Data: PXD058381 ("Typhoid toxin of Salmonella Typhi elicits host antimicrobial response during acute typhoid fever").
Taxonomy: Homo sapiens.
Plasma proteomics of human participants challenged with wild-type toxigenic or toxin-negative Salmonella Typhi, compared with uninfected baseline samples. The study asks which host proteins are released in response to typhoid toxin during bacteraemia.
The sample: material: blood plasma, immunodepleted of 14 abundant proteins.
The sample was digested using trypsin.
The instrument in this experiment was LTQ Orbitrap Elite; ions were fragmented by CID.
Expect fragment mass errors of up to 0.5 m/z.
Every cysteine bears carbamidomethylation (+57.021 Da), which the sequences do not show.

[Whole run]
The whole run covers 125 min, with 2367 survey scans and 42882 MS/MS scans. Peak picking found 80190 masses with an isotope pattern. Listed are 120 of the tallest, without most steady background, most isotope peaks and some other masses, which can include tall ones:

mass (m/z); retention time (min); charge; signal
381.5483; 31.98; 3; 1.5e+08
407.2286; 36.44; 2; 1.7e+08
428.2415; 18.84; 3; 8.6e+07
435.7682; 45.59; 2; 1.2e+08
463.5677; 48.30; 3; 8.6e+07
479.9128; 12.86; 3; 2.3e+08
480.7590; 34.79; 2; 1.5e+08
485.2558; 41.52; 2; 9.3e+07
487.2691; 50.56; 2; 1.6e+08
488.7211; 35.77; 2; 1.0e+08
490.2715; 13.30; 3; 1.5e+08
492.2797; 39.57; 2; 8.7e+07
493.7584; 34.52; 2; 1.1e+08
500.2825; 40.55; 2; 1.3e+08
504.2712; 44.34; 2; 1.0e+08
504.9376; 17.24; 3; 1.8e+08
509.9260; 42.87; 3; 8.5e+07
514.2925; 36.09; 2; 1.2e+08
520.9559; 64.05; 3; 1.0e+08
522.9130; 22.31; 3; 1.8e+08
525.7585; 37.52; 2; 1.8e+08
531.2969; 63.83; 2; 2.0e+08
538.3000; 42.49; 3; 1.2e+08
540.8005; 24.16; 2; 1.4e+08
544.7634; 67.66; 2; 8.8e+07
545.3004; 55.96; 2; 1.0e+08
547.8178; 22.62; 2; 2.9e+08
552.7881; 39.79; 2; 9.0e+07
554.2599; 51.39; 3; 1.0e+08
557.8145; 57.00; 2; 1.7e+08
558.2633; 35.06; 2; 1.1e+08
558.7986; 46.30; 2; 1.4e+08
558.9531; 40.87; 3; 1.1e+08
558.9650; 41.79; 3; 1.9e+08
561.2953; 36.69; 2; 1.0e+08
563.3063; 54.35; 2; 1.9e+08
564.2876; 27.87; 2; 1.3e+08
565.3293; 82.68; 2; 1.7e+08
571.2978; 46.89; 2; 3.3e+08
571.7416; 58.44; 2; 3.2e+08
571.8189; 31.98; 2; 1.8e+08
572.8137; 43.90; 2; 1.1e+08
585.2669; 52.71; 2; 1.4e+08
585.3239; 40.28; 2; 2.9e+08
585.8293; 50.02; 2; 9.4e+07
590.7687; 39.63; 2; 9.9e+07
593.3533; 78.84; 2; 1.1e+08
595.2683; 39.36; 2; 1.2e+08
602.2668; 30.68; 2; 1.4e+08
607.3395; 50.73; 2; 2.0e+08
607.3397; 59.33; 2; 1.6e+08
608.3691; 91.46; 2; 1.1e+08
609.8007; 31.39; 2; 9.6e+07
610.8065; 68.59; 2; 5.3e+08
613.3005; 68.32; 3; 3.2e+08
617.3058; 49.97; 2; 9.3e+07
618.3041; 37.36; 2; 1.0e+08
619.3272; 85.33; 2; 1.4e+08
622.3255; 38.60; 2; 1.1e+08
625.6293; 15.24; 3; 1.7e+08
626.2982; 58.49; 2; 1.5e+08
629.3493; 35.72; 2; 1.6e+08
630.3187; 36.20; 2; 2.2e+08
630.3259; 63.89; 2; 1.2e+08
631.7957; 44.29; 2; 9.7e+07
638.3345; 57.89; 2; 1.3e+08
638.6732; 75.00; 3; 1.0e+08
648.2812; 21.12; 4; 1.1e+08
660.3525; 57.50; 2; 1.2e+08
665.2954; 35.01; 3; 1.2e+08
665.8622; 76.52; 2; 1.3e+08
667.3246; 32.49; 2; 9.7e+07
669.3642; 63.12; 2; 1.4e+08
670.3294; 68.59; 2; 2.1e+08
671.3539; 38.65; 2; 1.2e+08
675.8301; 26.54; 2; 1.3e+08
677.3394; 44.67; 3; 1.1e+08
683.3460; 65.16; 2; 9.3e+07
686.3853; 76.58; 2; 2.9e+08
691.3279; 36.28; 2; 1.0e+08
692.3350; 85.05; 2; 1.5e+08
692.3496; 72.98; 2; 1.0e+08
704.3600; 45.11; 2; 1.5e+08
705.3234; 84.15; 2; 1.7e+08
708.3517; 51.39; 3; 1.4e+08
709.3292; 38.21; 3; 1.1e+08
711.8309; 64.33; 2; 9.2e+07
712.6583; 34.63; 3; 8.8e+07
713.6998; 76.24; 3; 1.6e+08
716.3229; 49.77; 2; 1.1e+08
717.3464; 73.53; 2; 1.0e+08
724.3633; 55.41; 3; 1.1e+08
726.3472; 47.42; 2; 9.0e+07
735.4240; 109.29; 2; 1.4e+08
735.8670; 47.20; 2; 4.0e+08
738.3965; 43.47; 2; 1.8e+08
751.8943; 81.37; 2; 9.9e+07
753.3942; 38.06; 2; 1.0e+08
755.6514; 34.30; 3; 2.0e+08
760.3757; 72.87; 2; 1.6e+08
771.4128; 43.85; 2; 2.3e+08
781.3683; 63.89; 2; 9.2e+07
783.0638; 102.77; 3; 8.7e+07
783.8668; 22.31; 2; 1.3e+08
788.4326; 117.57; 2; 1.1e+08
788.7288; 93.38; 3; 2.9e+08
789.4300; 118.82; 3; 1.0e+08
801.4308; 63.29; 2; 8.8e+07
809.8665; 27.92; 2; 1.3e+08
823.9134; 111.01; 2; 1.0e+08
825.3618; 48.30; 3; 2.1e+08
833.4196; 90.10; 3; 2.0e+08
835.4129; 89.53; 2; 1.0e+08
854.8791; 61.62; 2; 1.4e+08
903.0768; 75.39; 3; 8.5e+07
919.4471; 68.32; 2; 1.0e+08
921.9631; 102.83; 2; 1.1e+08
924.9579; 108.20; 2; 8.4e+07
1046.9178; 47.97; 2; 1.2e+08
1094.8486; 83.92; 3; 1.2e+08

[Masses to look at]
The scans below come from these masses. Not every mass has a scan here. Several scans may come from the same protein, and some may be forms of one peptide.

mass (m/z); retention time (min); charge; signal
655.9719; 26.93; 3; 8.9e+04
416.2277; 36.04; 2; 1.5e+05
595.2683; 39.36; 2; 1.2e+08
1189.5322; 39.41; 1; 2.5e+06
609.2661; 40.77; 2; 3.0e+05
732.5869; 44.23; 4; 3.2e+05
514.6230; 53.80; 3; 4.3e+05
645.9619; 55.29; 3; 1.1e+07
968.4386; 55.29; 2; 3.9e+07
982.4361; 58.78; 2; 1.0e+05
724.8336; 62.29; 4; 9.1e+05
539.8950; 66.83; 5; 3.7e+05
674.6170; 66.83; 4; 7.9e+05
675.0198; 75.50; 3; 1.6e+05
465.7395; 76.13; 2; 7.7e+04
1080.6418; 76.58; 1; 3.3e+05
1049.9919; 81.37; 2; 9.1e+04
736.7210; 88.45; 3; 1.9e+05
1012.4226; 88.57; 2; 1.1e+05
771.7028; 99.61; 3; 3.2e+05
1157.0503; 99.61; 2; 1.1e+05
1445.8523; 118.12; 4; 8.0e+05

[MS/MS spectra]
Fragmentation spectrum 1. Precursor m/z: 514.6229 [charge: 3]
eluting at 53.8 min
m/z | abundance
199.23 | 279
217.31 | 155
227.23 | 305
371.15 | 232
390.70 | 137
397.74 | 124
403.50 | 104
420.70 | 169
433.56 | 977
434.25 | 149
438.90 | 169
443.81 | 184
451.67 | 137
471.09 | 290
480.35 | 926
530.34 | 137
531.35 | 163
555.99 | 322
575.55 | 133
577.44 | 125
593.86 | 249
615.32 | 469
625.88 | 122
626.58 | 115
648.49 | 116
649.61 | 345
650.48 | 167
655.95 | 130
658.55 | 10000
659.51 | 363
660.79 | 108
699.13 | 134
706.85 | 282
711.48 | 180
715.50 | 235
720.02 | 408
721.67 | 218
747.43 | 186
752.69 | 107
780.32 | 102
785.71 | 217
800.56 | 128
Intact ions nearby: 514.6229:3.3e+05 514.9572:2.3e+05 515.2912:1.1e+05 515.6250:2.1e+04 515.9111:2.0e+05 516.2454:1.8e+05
Peak identities:
ion	m/z
y11++	593.86
y12++ +E	658.55
y13++ +P	706.85
a2	199.23
Best match: EPEVPPVKVPEPPK
Probability: 70%
Close rivals: anything else, 30%
Protein: Isoform 12 of Titin (TTN, Q8WZ42-12), if the peptide is right

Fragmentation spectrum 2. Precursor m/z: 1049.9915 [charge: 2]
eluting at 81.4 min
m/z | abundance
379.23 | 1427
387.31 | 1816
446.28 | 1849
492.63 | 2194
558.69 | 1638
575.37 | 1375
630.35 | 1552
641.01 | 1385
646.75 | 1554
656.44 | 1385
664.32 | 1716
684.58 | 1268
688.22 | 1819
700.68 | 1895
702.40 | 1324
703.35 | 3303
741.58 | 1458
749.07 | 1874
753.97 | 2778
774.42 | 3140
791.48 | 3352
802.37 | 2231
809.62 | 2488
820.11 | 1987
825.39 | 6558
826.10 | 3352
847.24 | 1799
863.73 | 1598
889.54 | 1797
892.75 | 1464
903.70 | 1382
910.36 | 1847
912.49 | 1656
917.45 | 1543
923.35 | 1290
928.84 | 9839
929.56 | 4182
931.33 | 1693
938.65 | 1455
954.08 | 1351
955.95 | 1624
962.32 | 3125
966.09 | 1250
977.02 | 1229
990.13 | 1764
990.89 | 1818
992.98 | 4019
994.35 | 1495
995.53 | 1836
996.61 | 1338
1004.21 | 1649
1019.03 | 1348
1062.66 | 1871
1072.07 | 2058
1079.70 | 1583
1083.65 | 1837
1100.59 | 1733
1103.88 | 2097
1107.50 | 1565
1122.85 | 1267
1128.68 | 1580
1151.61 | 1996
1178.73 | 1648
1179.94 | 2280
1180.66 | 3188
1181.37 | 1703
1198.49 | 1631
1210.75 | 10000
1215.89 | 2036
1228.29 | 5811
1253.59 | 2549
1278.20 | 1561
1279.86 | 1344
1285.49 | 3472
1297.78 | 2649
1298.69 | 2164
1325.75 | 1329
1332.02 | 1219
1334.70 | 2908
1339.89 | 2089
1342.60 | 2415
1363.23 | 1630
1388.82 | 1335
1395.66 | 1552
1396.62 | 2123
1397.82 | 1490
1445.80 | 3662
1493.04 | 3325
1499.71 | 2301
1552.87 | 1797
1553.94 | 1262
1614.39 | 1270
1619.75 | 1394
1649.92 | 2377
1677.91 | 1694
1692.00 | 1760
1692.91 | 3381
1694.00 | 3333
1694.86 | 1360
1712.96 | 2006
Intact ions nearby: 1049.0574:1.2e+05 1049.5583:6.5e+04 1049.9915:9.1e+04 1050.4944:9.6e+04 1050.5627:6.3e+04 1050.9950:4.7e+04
Peak identities:
ion	m/z
y3 +PDR	387.31
y6 +QCV	774.42
y7 +E	903.70
y10 +PPL	1210.75
y11 +S	1297.78
b6	575.37
b8 +NL	802.37
b9 +S	889.54
b11 +PP	1083.65
b13 +LE	1325.75
b16 +QCV	1712.96
b12-H2O	1178.73
y11 isotope	1298.69
Best match: (+27.99)-SEGSSVNLSPPLEQCVPDR
Probability: 40%
Close rivals: anything else, 60%
Protein: Prothrombin (F2, P00734), if the peptide is right

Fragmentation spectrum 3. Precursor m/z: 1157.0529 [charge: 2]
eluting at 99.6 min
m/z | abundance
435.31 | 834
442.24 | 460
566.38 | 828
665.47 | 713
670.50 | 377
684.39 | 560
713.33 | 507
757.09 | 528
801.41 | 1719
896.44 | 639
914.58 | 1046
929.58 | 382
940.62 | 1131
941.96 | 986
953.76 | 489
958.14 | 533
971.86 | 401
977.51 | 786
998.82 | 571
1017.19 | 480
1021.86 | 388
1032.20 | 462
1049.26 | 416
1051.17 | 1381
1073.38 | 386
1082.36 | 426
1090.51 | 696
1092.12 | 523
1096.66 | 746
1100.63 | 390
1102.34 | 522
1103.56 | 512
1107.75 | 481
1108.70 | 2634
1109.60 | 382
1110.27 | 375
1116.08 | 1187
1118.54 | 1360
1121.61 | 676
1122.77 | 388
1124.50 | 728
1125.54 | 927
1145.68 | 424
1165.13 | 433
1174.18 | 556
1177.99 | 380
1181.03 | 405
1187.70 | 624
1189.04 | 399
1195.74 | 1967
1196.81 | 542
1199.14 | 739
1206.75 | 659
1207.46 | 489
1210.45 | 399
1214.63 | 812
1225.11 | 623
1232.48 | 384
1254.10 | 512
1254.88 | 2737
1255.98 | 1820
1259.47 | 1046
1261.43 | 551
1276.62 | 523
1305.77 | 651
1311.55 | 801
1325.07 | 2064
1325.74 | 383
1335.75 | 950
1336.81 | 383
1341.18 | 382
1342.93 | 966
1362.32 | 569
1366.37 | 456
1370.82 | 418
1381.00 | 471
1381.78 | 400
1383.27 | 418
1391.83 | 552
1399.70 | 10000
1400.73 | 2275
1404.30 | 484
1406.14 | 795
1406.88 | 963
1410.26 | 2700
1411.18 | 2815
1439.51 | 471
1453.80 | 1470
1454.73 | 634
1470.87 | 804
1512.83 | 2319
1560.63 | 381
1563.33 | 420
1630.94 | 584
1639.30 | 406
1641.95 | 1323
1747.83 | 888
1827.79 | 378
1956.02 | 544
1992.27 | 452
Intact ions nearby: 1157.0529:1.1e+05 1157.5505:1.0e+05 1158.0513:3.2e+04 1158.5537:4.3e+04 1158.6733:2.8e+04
Peak identities:
ion	m/z
y3 +LFR	435.31
y4 +M	566.38
y5 +V	665.47
y8 +PW(+31.99)Q	1108.70
y9 +S	1195.74
y10 +M(+15.99)	1342.93
y11 +G	1399.70
y12 +I	1512.83
y12++	757.09
y13 +E	1641.95
y16++ +SDA	958.14
y18++ +EG	1051.17
b8	801.41
b9 +I	914.58
b11 +GM(+15.99)	1118.54
b16	1747.83
y10-NH3	1325.74
b9-H2O	896.44
b12-H2O	1187.70
b15-H2O	1630.94
y8 isotope	1109.60
y9 isotope	1196.81
y11 isotope	1400.73
Best match: IVEGSDAEIGM(+15.99)SPW(+31.99)QVMLFR
Probability: 85%
Close rivals: anything else, 15%
Protein: Prothrombin (F2, P00734)

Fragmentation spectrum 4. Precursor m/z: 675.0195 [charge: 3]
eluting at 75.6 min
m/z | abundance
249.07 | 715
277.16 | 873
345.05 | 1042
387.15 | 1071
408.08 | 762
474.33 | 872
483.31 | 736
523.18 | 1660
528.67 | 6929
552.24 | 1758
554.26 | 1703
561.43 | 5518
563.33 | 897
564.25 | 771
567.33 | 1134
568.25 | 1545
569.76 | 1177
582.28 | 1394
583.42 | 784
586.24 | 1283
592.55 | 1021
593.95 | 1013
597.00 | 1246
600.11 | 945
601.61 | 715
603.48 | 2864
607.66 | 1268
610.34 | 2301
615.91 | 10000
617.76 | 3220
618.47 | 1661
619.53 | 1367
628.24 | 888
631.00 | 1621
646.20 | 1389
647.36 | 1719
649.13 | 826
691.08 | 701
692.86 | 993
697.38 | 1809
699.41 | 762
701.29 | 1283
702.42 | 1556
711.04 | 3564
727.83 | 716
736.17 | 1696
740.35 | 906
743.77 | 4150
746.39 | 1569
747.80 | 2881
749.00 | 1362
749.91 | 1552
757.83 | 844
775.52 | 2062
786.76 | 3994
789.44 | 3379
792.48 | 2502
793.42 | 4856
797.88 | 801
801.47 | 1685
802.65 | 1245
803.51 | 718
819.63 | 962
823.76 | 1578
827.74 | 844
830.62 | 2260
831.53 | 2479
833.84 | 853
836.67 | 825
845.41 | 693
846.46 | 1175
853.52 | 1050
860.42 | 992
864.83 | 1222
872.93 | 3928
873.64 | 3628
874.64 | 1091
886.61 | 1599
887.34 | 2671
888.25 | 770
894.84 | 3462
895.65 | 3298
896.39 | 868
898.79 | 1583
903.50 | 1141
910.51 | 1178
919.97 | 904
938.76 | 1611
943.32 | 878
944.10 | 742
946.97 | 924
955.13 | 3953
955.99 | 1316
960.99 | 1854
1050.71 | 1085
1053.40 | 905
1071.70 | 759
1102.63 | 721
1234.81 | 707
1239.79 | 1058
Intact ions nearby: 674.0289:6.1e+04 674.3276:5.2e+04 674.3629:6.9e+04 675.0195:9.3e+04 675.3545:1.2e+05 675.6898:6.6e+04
Peak identities:
ion	m/z
y6	603.48
y7 +W	789.44
y8 +A	860.42
y10++ +CL	567.33
y11++ +P	615.91
y17++	919.97
b8	793.42
b10 +PC	1050.71
b11++ +L	582.28
b12 +A	1234.81
b12++	617.76
b13++ +W	711.04
b14++ +A	746.39
b17++ +S(+27.99)AQ	903.50
b8-H2O	775.52
Best match: LAVTTHGLPCLAWAS(+27.99)AQAK
Probability: 85%
Close rivals: anything else, 15%
Protein: Prothrombin (F2, P00734)

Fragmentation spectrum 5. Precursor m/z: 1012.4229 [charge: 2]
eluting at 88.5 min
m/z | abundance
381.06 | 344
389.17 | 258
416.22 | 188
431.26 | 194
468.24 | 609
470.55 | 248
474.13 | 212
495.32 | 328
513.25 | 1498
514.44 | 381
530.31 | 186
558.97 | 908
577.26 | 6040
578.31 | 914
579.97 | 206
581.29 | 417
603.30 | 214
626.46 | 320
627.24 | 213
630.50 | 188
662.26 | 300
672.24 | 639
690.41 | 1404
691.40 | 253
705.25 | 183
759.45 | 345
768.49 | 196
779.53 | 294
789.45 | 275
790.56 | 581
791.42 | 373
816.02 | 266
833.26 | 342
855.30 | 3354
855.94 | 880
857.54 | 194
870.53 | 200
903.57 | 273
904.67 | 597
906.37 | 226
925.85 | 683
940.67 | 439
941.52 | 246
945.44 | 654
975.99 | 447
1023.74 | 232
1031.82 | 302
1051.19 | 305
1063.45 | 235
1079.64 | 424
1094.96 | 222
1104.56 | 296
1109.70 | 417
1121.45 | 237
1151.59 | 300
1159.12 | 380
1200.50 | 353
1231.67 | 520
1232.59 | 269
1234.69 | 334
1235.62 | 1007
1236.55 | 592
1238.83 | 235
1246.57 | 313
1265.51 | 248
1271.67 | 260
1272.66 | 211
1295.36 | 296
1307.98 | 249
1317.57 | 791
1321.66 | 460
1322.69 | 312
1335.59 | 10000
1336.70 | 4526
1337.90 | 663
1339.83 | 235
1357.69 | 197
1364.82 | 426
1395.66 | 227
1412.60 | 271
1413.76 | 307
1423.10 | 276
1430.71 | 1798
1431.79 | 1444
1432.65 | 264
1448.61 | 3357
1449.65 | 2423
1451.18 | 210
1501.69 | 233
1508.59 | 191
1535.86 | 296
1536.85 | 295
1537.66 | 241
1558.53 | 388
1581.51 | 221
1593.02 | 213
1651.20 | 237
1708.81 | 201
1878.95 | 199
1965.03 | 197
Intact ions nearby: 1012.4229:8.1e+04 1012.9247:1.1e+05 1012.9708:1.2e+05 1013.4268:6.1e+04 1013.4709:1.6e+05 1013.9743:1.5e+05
Peak identities:
ion	m/z
y12	1448.61
y14 +PY	1708.81
y14++	855.30
b9	1121.45
b10 +L	1234.69
y10-NH3	1246.57
y12-H2O	1430.71
y12-H2O isotope	1431.79
y12 isotope	1449.65
Best match: (+27.99)-WTPYQGCEALCCPEPK
Probability: 40%
Close rivals: anything else, 60%
Protein: C4b-binding protein alpha chain (C4BPA, P04003), if the peptide is right

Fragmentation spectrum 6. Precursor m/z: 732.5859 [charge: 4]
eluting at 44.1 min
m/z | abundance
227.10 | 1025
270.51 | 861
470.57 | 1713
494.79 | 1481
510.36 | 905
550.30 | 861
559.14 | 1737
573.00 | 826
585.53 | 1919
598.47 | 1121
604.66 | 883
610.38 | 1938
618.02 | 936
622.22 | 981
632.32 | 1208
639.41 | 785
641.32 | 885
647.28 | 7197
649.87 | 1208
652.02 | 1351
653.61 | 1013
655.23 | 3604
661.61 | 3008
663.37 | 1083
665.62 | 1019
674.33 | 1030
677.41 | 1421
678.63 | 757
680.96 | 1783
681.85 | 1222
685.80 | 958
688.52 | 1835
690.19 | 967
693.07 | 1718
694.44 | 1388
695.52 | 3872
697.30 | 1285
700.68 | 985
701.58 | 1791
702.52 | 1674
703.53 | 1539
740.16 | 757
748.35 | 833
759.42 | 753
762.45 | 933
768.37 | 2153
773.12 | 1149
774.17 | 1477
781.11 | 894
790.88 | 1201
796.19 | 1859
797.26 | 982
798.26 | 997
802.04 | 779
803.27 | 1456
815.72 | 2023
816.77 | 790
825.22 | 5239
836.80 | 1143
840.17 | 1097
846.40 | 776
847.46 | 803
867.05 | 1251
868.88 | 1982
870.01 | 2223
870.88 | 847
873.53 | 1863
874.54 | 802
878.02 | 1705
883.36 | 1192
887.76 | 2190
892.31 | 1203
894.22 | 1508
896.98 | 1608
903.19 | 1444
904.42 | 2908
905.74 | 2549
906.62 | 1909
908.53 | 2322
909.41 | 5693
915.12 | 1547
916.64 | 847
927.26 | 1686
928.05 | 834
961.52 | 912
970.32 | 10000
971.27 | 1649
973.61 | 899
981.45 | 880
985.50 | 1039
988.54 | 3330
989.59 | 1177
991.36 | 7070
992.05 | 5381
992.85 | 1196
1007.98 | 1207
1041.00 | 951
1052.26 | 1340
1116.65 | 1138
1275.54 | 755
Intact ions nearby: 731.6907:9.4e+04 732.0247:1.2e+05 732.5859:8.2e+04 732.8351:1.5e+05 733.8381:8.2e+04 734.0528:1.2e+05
Peak identities:
ion	m/z
y4	510.36
y5 +E	639.41
y6 +E	768.37
y7 +G	825.22
y8 +Y	988.54
y9 +Q	1116.65
y21+++	802.04
b7	748.35
b9 +GV	904.42
b15++	781.11
b18++ +SYQ	970.32
b18+++	647.28
b10-H2O	985.50
y8 isotope	989.59
Best match: SPPEISHGVVAHM(+15.99)SDSYQYGEEVTYK with an M+1 precursor
Probability: 85%
Close rivals: anything else, 15%
Protein: Complement factor H (CFH, P08603)

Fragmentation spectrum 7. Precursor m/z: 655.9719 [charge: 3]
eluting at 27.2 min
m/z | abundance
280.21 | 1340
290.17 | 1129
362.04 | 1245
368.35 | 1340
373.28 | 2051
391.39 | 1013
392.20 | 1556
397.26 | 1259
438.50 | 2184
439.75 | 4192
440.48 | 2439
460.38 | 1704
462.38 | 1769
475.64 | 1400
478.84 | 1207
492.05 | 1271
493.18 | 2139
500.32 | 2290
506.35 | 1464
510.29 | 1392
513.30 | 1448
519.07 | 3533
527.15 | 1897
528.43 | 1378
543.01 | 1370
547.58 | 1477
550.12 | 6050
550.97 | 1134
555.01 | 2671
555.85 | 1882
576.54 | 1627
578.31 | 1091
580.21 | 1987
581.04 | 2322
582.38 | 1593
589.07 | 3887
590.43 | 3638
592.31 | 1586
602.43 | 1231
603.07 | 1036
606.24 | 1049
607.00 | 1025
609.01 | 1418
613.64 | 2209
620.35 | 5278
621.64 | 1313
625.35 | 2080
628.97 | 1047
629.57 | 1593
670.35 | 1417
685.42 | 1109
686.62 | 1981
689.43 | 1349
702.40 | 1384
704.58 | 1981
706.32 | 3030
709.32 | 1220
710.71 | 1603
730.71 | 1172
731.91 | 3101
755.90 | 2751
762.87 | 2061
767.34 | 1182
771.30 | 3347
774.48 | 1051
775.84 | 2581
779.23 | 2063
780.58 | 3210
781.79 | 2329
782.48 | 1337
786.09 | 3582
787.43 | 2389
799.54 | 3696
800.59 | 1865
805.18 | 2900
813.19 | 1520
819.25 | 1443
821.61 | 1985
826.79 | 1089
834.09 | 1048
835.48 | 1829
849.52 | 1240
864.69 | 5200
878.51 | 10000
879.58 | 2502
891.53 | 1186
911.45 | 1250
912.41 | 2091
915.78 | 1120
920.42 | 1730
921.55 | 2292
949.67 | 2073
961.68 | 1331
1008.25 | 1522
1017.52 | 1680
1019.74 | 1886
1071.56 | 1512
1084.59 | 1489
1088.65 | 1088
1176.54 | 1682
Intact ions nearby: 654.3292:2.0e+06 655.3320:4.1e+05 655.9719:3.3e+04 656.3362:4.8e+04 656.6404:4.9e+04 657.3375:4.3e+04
Peak identities:
ion	m/z
y8	878.51
y8++	439.75
y9 +A	949.67
y9++	475.64
y10++ +S	519.07
y16++	864.69
b4	397.26
b7 +AW(+31.99)L	799.54
b9 +MS	1017.52
b10 +A	1088.65
b15++	771.30
b7 isotope	800.59
y8 isotope	879.58
Best match: HTASAW(+31.99)LMSAPNSGPHNR
Probability: 70%
Close rivals: HTASAWLM(+31.99)SAPNSGPHNR, 5%; anything else, 25%
These differ only in where the modification sits.
Protein: N-acetylmuramoyl-L-alanine amidase (PGLYRP2, Q96PD5), if the peptide is right

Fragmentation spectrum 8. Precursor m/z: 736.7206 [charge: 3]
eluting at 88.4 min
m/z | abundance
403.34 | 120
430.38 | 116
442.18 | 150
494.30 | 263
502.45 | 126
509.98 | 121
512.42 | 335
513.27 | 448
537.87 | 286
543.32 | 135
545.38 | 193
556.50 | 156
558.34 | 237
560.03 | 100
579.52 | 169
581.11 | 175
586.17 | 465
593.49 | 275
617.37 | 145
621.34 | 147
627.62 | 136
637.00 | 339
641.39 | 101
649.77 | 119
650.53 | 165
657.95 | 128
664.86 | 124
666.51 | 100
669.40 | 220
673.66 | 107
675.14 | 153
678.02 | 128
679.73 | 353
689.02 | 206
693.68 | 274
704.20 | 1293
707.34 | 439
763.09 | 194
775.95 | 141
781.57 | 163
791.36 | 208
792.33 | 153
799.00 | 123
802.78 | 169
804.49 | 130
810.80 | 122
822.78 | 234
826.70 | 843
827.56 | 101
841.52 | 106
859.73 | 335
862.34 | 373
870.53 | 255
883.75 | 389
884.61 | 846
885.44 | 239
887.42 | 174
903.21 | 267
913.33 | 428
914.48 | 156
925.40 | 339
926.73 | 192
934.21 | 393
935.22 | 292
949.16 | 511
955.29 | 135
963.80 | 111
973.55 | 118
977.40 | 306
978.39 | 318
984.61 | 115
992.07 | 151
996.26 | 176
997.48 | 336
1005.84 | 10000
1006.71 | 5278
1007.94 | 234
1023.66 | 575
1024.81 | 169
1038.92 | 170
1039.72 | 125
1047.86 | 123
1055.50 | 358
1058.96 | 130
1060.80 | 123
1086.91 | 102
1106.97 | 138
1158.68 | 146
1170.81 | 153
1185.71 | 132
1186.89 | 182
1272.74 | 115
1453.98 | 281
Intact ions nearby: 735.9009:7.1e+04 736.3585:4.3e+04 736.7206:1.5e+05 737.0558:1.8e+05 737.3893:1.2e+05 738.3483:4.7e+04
Peak identities:
ion	m/z
y5	513.27
y9	1023.66
y9++	512.42
y15++	826.70
y19++	1005.84
y20+++ +V	704.20
b12++	593.49
y9 isotope	1024.81
Best match: VVGGEDAKPGQFPWQVVLN(-17.03)GK
Probability: 65%
Close rivals: anything else, 35%
Protein: Coagulation factor IX (F9, P00740), if the peptide is right

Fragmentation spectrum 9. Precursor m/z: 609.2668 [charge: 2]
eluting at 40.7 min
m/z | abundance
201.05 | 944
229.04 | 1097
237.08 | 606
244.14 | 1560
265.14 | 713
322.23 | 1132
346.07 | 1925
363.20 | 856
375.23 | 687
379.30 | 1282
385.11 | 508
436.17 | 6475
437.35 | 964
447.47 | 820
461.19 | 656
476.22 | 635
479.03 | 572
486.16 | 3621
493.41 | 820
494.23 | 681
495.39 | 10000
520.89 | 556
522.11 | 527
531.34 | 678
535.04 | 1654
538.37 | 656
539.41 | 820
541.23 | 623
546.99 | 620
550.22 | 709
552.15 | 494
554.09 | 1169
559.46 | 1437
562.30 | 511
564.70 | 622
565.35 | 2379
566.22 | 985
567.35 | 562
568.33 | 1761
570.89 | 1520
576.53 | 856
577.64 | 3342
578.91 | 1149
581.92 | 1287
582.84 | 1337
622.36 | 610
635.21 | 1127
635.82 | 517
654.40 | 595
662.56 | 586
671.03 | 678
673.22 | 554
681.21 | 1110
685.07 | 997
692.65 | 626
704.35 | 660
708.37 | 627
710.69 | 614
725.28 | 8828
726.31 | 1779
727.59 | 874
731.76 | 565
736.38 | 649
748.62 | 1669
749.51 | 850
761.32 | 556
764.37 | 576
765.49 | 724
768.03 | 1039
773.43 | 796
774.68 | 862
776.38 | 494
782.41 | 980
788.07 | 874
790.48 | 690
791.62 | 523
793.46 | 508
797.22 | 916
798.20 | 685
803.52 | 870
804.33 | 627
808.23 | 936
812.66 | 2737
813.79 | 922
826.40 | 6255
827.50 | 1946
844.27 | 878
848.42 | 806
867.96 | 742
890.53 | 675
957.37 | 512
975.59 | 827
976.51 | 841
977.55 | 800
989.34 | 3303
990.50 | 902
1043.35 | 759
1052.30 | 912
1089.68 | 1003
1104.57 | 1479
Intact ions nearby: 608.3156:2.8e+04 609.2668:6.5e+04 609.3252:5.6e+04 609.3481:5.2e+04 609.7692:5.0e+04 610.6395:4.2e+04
Peak identities:
ion	m/z
y2 +FR	322.23
y3 +G	379.30
y4 +G	436.17
y5 +E	565.35
y6 +C	725.28
y6++	363.20
y7 +T	826.40
y8 +Y	989.34
y8++	495.39
b2 +(+27.99)-LS	229.04
b4 +YT	493.41
b6 +CE	782.41
b9 +GGF	1043.35
y6-NH3	708.37
b5-H2O	635.21
b6-H2O	764.37
a2	201.05
y4 isotope	437.35
y5 isotope	566.22
y6 isotope	726.31
y7 isotope	827.50
y8 isotope	990.50
Best match: (+27.99)-LSYTCEGGFR
Probability: 65%
Close rivals: LS(+27.99)YTCEGGFR, 25%
These differ only in where the modification sits.
Protein: Complement factor H (CFH, P08603)

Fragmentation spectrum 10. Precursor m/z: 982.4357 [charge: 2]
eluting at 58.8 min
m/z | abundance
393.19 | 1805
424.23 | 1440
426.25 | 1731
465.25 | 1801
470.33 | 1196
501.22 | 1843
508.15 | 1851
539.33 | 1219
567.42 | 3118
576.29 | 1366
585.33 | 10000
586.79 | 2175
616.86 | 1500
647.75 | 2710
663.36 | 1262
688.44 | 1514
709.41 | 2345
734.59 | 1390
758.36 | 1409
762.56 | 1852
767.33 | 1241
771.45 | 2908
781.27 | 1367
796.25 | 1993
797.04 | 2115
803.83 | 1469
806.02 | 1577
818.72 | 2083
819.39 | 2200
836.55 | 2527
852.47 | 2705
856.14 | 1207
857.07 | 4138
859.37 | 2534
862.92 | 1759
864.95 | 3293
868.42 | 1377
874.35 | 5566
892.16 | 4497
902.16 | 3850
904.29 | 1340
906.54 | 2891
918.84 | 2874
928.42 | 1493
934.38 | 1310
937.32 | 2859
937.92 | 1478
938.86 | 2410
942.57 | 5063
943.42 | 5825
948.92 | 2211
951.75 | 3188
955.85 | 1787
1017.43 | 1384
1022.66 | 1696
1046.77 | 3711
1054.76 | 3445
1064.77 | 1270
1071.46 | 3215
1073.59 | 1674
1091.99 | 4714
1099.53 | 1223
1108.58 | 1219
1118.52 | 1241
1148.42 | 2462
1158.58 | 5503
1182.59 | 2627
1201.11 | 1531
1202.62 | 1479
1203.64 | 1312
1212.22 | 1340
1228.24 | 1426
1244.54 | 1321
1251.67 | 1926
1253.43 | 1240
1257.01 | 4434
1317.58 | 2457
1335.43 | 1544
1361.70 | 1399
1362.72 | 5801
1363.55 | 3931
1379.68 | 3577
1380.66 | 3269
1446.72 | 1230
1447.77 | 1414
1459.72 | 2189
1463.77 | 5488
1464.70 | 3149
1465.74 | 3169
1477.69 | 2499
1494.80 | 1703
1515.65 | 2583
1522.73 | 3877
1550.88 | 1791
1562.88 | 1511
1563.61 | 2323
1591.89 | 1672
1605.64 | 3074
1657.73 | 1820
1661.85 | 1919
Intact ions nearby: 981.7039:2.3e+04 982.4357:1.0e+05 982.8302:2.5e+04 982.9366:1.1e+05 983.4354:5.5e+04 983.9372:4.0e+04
Peak identities:
ion	m/z
y4	470.33
y5 +S(+27.99)	585.33
y6 +W	771.45
y8 +NG	942.57
y9 +E	1071.46
y10 +M	1202.62
y11 +C	1362.72
y12 +T	1463.77
y13 +V	1562.88
b5	501.22
b7 +TC	762.56
b9 +ME	1022.66
b12 +NGW	1379.68
b13 +S(+27.99)	1494.80
b14 +P	1591.89
y12-NH3	1446.72
b10-H2O	1118.52
b12-H2O	1361.70
b13-NH3	1477.69
y10 isotope	1203.64
y11 isotope	1363.55
b12 isotope	1380.66
y12 isotope	1464.70
Best match: AQTTVTCMENGWS(+27.99)PTPR
Probability: 90%
Protein: Complement factor H (CFH, P08603)

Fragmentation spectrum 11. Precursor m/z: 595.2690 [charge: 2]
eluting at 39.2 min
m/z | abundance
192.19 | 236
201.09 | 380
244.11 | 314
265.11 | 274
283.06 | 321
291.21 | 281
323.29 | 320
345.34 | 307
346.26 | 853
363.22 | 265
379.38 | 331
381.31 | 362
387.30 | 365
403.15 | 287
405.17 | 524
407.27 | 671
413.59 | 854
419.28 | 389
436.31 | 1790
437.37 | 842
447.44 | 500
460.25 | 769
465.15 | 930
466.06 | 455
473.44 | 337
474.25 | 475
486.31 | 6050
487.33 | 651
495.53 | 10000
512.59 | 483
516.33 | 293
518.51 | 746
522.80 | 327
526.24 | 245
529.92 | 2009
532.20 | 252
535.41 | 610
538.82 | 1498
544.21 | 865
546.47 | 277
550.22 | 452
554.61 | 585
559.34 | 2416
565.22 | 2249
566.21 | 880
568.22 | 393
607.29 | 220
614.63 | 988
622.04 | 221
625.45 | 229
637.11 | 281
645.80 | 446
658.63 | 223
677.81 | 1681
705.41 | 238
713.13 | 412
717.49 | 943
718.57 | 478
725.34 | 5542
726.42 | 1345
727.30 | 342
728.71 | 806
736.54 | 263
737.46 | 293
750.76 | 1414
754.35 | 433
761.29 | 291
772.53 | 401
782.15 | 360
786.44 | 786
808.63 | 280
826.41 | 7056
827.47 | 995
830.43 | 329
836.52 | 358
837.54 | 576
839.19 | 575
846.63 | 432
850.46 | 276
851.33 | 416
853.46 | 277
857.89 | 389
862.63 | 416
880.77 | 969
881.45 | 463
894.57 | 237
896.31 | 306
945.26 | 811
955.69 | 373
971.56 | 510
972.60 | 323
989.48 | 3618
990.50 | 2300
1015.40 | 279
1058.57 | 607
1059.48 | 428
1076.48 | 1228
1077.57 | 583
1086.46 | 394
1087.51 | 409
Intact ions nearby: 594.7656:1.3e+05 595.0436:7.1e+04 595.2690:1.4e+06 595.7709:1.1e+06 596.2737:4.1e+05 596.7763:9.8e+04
Peak identities:
ion	m/z
y3 +GFR	379.38
y4 +G	436.31
y5 +E	565.22
y6 +C	725.34
y7 +T	826.41
y7++	413.59
y8 +Y	989.48
y8++	495.53
y9 +S	1076.48
y9++	538.82
b2 +LS	201.09
b4 +YT	465.15
b5 +C	625.45
b6 +E	754.35
b9 +GGF	1015.40
y4-NH3	419.28
y8-H2O++	486.31
y9-H2O	1058.57
y9-H2O++	529.92
b3-H2O	346.26
b5-H2O	607.29
b8-H2O	850.46
y5 isotope	566.21
y6 isotope	726.42
y7 isotope	827.47
y8 isotope	990.50
y9 isotope	1077.57
Best match: LSYTCEGGFR
Probability: 99%
Protein: Complement factor H (CFH, P08603)

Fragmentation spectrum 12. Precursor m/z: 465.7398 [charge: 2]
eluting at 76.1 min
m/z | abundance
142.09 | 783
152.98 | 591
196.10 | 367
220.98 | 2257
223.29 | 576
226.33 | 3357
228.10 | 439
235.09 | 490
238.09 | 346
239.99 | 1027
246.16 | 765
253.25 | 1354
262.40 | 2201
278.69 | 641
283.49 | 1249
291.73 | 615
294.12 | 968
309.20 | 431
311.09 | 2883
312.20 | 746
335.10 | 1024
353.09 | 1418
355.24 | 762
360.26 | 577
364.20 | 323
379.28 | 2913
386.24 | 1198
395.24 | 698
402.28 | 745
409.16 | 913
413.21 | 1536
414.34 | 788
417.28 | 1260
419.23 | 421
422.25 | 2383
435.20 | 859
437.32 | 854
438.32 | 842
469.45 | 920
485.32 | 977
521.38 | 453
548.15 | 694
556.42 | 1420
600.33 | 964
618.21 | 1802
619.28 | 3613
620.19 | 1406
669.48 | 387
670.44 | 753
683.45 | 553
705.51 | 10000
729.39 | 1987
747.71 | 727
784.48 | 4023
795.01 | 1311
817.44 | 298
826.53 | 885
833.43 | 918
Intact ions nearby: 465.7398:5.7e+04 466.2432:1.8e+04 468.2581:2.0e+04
Peak identities:
ion	m/z
y2 +DK	262.40
y6	705.51
y7 +Q	833.43
y7++	417.28
b2 +PQ	226.33
b3 +C	386.24
b4 +V	485.32
b5 +A	556.42
b6 +I	669.48
b7 +D	784.48
Best match: PQCVAIDK
Probability: 99%
Protein: Complement factor H (CFH, P08603)

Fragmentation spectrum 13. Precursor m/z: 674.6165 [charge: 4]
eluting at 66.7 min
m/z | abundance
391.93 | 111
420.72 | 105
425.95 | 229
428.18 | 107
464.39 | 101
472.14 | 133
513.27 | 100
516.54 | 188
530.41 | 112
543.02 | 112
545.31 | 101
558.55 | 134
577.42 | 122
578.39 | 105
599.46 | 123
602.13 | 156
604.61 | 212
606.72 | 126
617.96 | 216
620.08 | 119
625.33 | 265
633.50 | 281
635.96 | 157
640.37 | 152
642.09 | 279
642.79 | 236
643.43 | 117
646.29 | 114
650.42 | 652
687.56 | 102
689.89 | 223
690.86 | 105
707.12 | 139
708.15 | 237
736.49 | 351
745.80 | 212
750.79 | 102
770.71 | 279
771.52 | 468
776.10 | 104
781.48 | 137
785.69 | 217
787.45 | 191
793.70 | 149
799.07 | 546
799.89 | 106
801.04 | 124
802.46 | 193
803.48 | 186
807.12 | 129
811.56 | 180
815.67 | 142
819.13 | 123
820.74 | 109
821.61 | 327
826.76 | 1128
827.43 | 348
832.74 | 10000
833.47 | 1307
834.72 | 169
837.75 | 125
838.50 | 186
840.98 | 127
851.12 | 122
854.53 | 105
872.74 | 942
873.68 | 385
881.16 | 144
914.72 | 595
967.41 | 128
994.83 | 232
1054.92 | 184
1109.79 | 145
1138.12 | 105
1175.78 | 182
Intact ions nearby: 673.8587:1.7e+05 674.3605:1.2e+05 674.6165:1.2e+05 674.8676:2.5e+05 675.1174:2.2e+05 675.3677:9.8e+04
Peak identities:
ion	m/z
y11++	650.42
y14++ +TQL	821.61
y21+++	832.74
y21-H2O+++	826.76
b11-H2O++	633.50
b12-H2O++	689.89
Best match: SITCIHGVWTQLPQCVAIDKLKK
Probability: 99%
Protein: Complement factor H (CFH, P08603)

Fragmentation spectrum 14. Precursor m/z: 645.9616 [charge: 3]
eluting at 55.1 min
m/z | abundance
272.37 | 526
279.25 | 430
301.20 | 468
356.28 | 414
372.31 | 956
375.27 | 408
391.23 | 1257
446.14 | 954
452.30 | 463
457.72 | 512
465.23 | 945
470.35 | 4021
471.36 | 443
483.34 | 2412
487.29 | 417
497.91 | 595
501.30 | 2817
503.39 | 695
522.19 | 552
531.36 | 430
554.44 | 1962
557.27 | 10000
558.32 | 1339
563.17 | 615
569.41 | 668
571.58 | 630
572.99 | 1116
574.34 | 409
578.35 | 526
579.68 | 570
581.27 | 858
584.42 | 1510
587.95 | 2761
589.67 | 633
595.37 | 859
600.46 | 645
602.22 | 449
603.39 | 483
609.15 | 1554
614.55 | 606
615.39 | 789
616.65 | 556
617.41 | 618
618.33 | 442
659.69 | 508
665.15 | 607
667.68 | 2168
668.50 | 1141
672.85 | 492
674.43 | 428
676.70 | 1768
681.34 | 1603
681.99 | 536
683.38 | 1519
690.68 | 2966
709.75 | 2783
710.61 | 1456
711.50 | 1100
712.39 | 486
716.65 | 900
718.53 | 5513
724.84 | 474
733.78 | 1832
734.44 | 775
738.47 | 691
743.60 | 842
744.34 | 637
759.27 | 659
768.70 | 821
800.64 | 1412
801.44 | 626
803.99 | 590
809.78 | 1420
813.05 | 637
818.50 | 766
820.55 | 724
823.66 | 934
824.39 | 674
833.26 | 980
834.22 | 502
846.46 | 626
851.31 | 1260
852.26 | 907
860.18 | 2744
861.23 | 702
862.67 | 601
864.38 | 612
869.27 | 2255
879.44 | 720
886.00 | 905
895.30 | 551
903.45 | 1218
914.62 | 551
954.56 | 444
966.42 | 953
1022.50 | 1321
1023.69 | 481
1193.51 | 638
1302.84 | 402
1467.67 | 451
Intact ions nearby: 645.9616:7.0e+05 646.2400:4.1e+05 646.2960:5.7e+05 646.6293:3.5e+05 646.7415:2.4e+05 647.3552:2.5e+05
Against scan 10, the neutral mass is about 27.99 Da lighter. The peaks in common include scan 10's b5, b9 and y4. Moved by the same mass: that scan's y5 to 557.27, y8 to 914.62.
Peak identities:
ion	m/z
y2 +PR	272.37
y4 +PT	470.35
y5 +S	557.27
y5++	279.25
y6++ +W	372.31
y8 +NG	914.62
y8++	457.72
y10++ +ME	587.95
y11++ +C	667.68
y12++ +T	718.53
y14++ +TV	818.50
y15++ +T	869.27
b3 +AQT	301.20
b5 +TV	501.30
b9	1022.50
b11 +NG	1193.51
b12++ +W	690.68
b13++ +S	733.78
b15++ +PT	833.26
y3-NH3	356.28
y4-H2O	452.30
y15-H2O++	860.18
b5-H2O	483.34
b6-H2O	584.42
b12-H2O++	681.34
a6	574.34
y4 isotope	471.36
y5 isotope	558.32
b9 isotope	1023.69
Best match: AQTTVTCMENGWSPTPR
Probability: 99%
Protein: Complement factor H (CFH, P08603)

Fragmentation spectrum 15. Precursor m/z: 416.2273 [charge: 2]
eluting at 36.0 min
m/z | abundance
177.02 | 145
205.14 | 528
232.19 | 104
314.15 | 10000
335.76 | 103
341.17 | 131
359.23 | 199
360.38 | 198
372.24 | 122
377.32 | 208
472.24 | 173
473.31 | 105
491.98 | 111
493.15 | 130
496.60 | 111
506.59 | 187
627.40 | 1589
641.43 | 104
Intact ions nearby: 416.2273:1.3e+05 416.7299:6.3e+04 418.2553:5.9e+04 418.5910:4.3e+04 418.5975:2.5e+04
Peak identities:
ion	m/z
y2 +GR	232.19
y6	627.40
y6++	314.15
b2 +GF	205.14
b4 +PG	359.23
Best match: GFPGIQGR
Probability: 95%
Protein: Adiponectin (ADIPOQ, Q15848) (or a close relative)

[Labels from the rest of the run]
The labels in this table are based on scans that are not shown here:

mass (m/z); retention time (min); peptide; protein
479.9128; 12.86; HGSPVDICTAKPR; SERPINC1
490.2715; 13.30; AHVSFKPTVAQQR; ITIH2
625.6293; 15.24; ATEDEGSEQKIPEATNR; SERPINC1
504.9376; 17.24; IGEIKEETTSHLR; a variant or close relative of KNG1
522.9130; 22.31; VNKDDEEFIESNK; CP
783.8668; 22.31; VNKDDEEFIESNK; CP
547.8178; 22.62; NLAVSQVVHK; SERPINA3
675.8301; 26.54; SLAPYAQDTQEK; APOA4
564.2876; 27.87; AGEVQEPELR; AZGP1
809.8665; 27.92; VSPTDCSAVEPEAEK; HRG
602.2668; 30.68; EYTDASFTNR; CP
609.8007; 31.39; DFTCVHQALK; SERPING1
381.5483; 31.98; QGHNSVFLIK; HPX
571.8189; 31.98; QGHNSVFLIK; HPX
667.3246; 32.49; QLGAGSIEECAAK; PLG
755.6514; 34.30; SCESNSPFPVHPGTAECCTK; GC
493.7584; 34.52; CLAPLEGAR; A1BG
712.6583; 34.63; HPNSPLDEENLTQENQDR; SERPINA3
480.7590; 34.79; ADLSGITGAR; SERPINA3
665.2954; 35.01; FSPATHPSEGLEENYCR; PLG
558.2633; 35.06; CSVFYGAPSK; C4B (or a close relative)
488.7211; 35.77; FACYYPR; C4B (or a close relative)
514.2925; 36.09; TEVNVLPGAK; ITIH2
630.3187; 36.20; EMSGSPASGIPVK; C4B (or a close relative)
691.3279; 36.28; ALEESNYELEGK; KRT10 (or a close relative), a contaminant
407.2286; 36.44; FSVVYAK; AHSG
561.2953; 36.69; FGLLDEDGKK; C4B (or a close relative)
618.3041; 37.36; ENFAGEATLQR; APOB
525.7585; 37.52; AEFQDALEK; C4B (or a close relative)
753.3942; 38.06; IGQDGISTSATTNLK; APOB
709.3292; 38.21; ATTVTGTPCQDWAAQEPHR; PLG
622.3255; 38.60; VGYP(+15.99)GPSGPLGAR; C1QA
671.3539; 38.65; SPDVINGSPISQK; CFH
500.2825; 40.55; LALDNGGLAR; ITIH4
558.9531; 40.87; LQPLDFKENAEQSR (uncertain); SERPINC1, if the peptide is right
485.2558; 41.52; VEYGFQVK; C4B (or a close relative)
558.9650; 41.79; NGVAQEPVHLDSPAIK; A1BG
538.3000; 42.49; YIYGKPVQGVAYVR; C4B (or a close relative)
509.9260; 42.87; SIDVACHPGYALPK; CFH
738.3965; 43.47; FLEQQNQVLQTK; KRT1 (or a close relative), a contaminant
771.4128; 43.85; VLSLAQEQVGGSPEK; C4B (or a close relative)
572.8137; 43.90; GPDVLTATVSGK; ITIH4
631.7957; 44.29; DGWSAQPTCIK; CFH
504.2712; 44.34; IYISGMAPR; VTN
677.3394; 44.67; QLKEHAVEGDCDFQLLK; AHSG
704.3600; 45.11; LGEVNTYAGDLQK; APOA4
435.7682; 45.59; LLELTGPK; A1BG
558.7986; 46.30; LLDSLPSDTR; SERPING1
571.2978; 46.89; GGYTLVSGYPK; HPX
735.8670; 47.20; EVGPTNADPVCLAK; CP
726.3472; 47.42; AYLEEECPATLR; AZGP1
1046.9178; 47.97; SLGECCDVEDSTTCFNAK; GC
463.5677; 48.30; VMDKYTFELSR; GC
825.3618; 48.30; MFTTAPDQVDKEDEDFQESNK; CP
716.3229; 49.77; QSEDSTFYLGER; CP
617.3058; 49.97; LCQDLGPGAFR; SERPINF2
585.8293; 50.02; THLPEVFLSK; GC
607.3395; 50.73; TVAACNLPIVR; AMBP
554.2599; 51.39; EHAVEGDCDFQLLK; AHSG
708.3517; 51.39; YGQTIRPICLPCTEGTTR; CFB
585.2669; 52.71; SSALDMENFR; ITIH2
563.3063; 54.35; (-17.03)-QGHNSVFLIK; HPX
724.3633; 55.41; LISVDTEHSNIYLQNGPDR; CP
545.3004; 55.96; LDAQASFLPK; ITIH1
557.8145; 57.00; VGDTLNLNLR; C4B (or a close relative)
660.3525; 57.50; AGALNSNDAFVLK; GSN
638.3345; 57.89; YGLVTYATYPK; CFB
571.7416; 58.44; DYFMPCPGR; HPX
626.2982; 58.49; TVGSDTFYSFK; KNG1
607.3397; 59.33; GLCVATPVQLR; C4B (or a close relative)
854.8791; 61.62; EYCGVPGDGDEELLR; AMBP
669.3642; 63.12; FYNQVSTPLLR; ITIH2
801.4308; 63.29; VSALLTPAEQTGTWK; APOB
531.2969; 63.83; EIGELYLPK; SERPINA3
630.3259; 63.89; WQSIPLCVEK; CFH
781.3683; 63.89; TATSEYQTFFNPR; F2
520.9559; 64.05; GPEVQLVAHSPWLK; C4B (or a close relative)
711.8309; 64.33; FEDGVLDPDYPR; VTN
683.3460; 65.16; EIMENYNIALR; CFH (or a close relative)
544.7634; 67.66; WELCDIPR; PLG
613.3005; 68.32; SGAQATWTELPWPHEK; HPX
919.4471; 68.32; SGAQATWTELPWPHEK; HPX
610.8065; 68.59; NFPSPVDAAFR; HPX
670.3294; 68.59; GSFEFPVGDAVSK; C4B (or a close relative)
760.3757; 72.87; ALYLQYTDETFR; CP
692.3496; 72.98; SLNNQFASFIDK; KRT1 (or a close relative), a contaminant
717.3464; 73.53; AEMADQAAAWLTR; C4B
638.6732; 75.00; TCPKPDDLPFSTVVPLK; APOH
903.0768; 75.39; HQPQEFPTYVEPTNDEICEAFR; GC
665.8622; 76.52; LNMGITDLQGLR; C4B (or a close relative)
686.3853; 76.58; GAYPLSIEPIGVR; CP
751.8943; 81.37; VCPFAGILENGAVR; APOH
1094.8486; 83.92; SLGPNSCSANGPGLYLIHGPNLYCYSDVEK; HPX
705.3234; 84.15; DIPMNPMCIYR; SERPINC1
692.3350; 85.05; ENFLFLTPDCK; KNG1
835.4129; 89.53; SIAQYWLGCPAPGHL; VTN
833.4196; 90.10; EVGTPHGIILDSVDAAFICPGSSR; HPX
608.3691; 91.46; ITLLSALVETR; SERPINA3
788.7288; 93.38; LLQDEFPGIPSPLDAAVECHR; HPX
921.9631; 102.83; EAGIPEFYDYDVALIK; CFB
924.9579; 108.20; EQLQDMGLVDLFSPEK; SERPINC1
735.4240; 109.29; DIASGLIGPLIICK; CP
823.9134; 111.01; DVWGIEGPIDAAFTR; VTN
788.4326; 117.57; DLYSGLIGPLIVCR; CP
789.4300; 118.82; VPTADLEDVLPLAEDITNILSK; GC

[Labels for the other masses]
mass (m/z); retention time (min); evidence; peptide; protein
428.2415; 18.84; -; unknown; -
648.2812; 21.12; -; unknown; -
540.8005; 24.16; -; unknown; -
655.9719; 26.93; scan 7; HTASAW(+31.99)LMSAPNSGPHNR (uncertain); PGLYRP2, if the peptide is right
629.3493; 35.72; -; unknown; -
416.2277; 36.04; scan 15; GFPGIQGR; ADIPOQ (or a close relative)
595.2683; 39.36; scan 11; LSYTCEGGFR; CFH
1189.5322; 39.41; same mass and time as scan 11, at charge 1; LSYTCEGGFR; CFH
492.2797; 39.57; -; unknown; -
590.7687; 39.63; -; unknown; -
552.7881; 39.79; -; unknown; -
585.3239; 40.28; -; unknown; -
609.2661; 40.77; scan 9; (+27.99)-LSYTCEGGFR (site uncertain); CFH
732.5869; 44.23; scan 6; SPPEISHGVVAHM(+15.99)SDSYQYGEEVTYK with an M+1 precursor; CFH
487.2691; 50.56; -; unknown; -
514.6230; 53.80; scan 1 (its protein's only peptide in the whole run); EPEVPPVKVPEPPK (uncertain); TTN, if the peptide is right (rests on one peptide)
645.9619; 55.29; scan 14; AQTTVTCMENGWSPTPR; CFH
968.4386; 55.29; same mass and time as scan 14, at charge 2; AQTTVTCMENGWSPTPR; CFH
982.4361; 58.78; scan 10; AQTTVTCMENGWS(+27.99)PTPR; CFH
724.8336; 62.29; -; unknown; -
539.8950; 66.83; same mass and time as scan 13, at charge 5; SITCIHGVWTQLPQCVAIDKLKK; CFH
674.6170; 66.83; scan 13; SITCIHGVWTQLPQCVAIDKLKK; CFH
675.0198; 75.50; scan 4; LAVTTHGLPCLAWAS(+27.99)AQAK; F2
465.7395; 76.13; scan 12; PQCVAIDK; CFH
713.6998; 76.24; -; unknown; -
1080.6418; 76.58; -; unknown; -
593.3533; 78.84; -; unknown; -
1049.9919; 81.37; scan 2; (+27.99)-SEGSSVNLSPPLEQCVPDR (only a guess); F2, if the peptide is right
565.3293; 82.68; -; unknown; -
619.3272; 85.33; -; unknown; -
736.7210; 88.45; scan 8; VVGGEDAKPGQFPWQVVLN(-17.03)GK (uncertain); F9, if the peptide is right
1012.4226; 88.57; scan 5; (+27.99)-WTPYQGCEALCCPEPK (only a guess); C4BPA, if the peptide is right
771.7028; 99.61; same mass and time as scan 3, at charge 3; IVEGSDAEIGM(+15.99)SPW(+31.99)QVMLFR; F2
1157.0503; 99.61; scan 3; IVEGSDAEIGM(+15.99)SPW(+31.99)QVMLFR; F2
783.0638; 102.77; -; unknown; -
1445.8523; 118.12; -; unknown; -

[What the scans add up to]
- Scans 3 and 4: 2 peptides of Prothrombin (F2, P00734). These scans cover residues 225-243 and 364-383 of its 622 residues. Scan 2 may belong here too.
- Scans 6, 9, 10, 11, 12, 13 and 14: 5 peptides of Complement factor H (CFH, P08603). These scans cover residues 425-441, 730-752, 897-906 and 933-958 of its 1231 residues.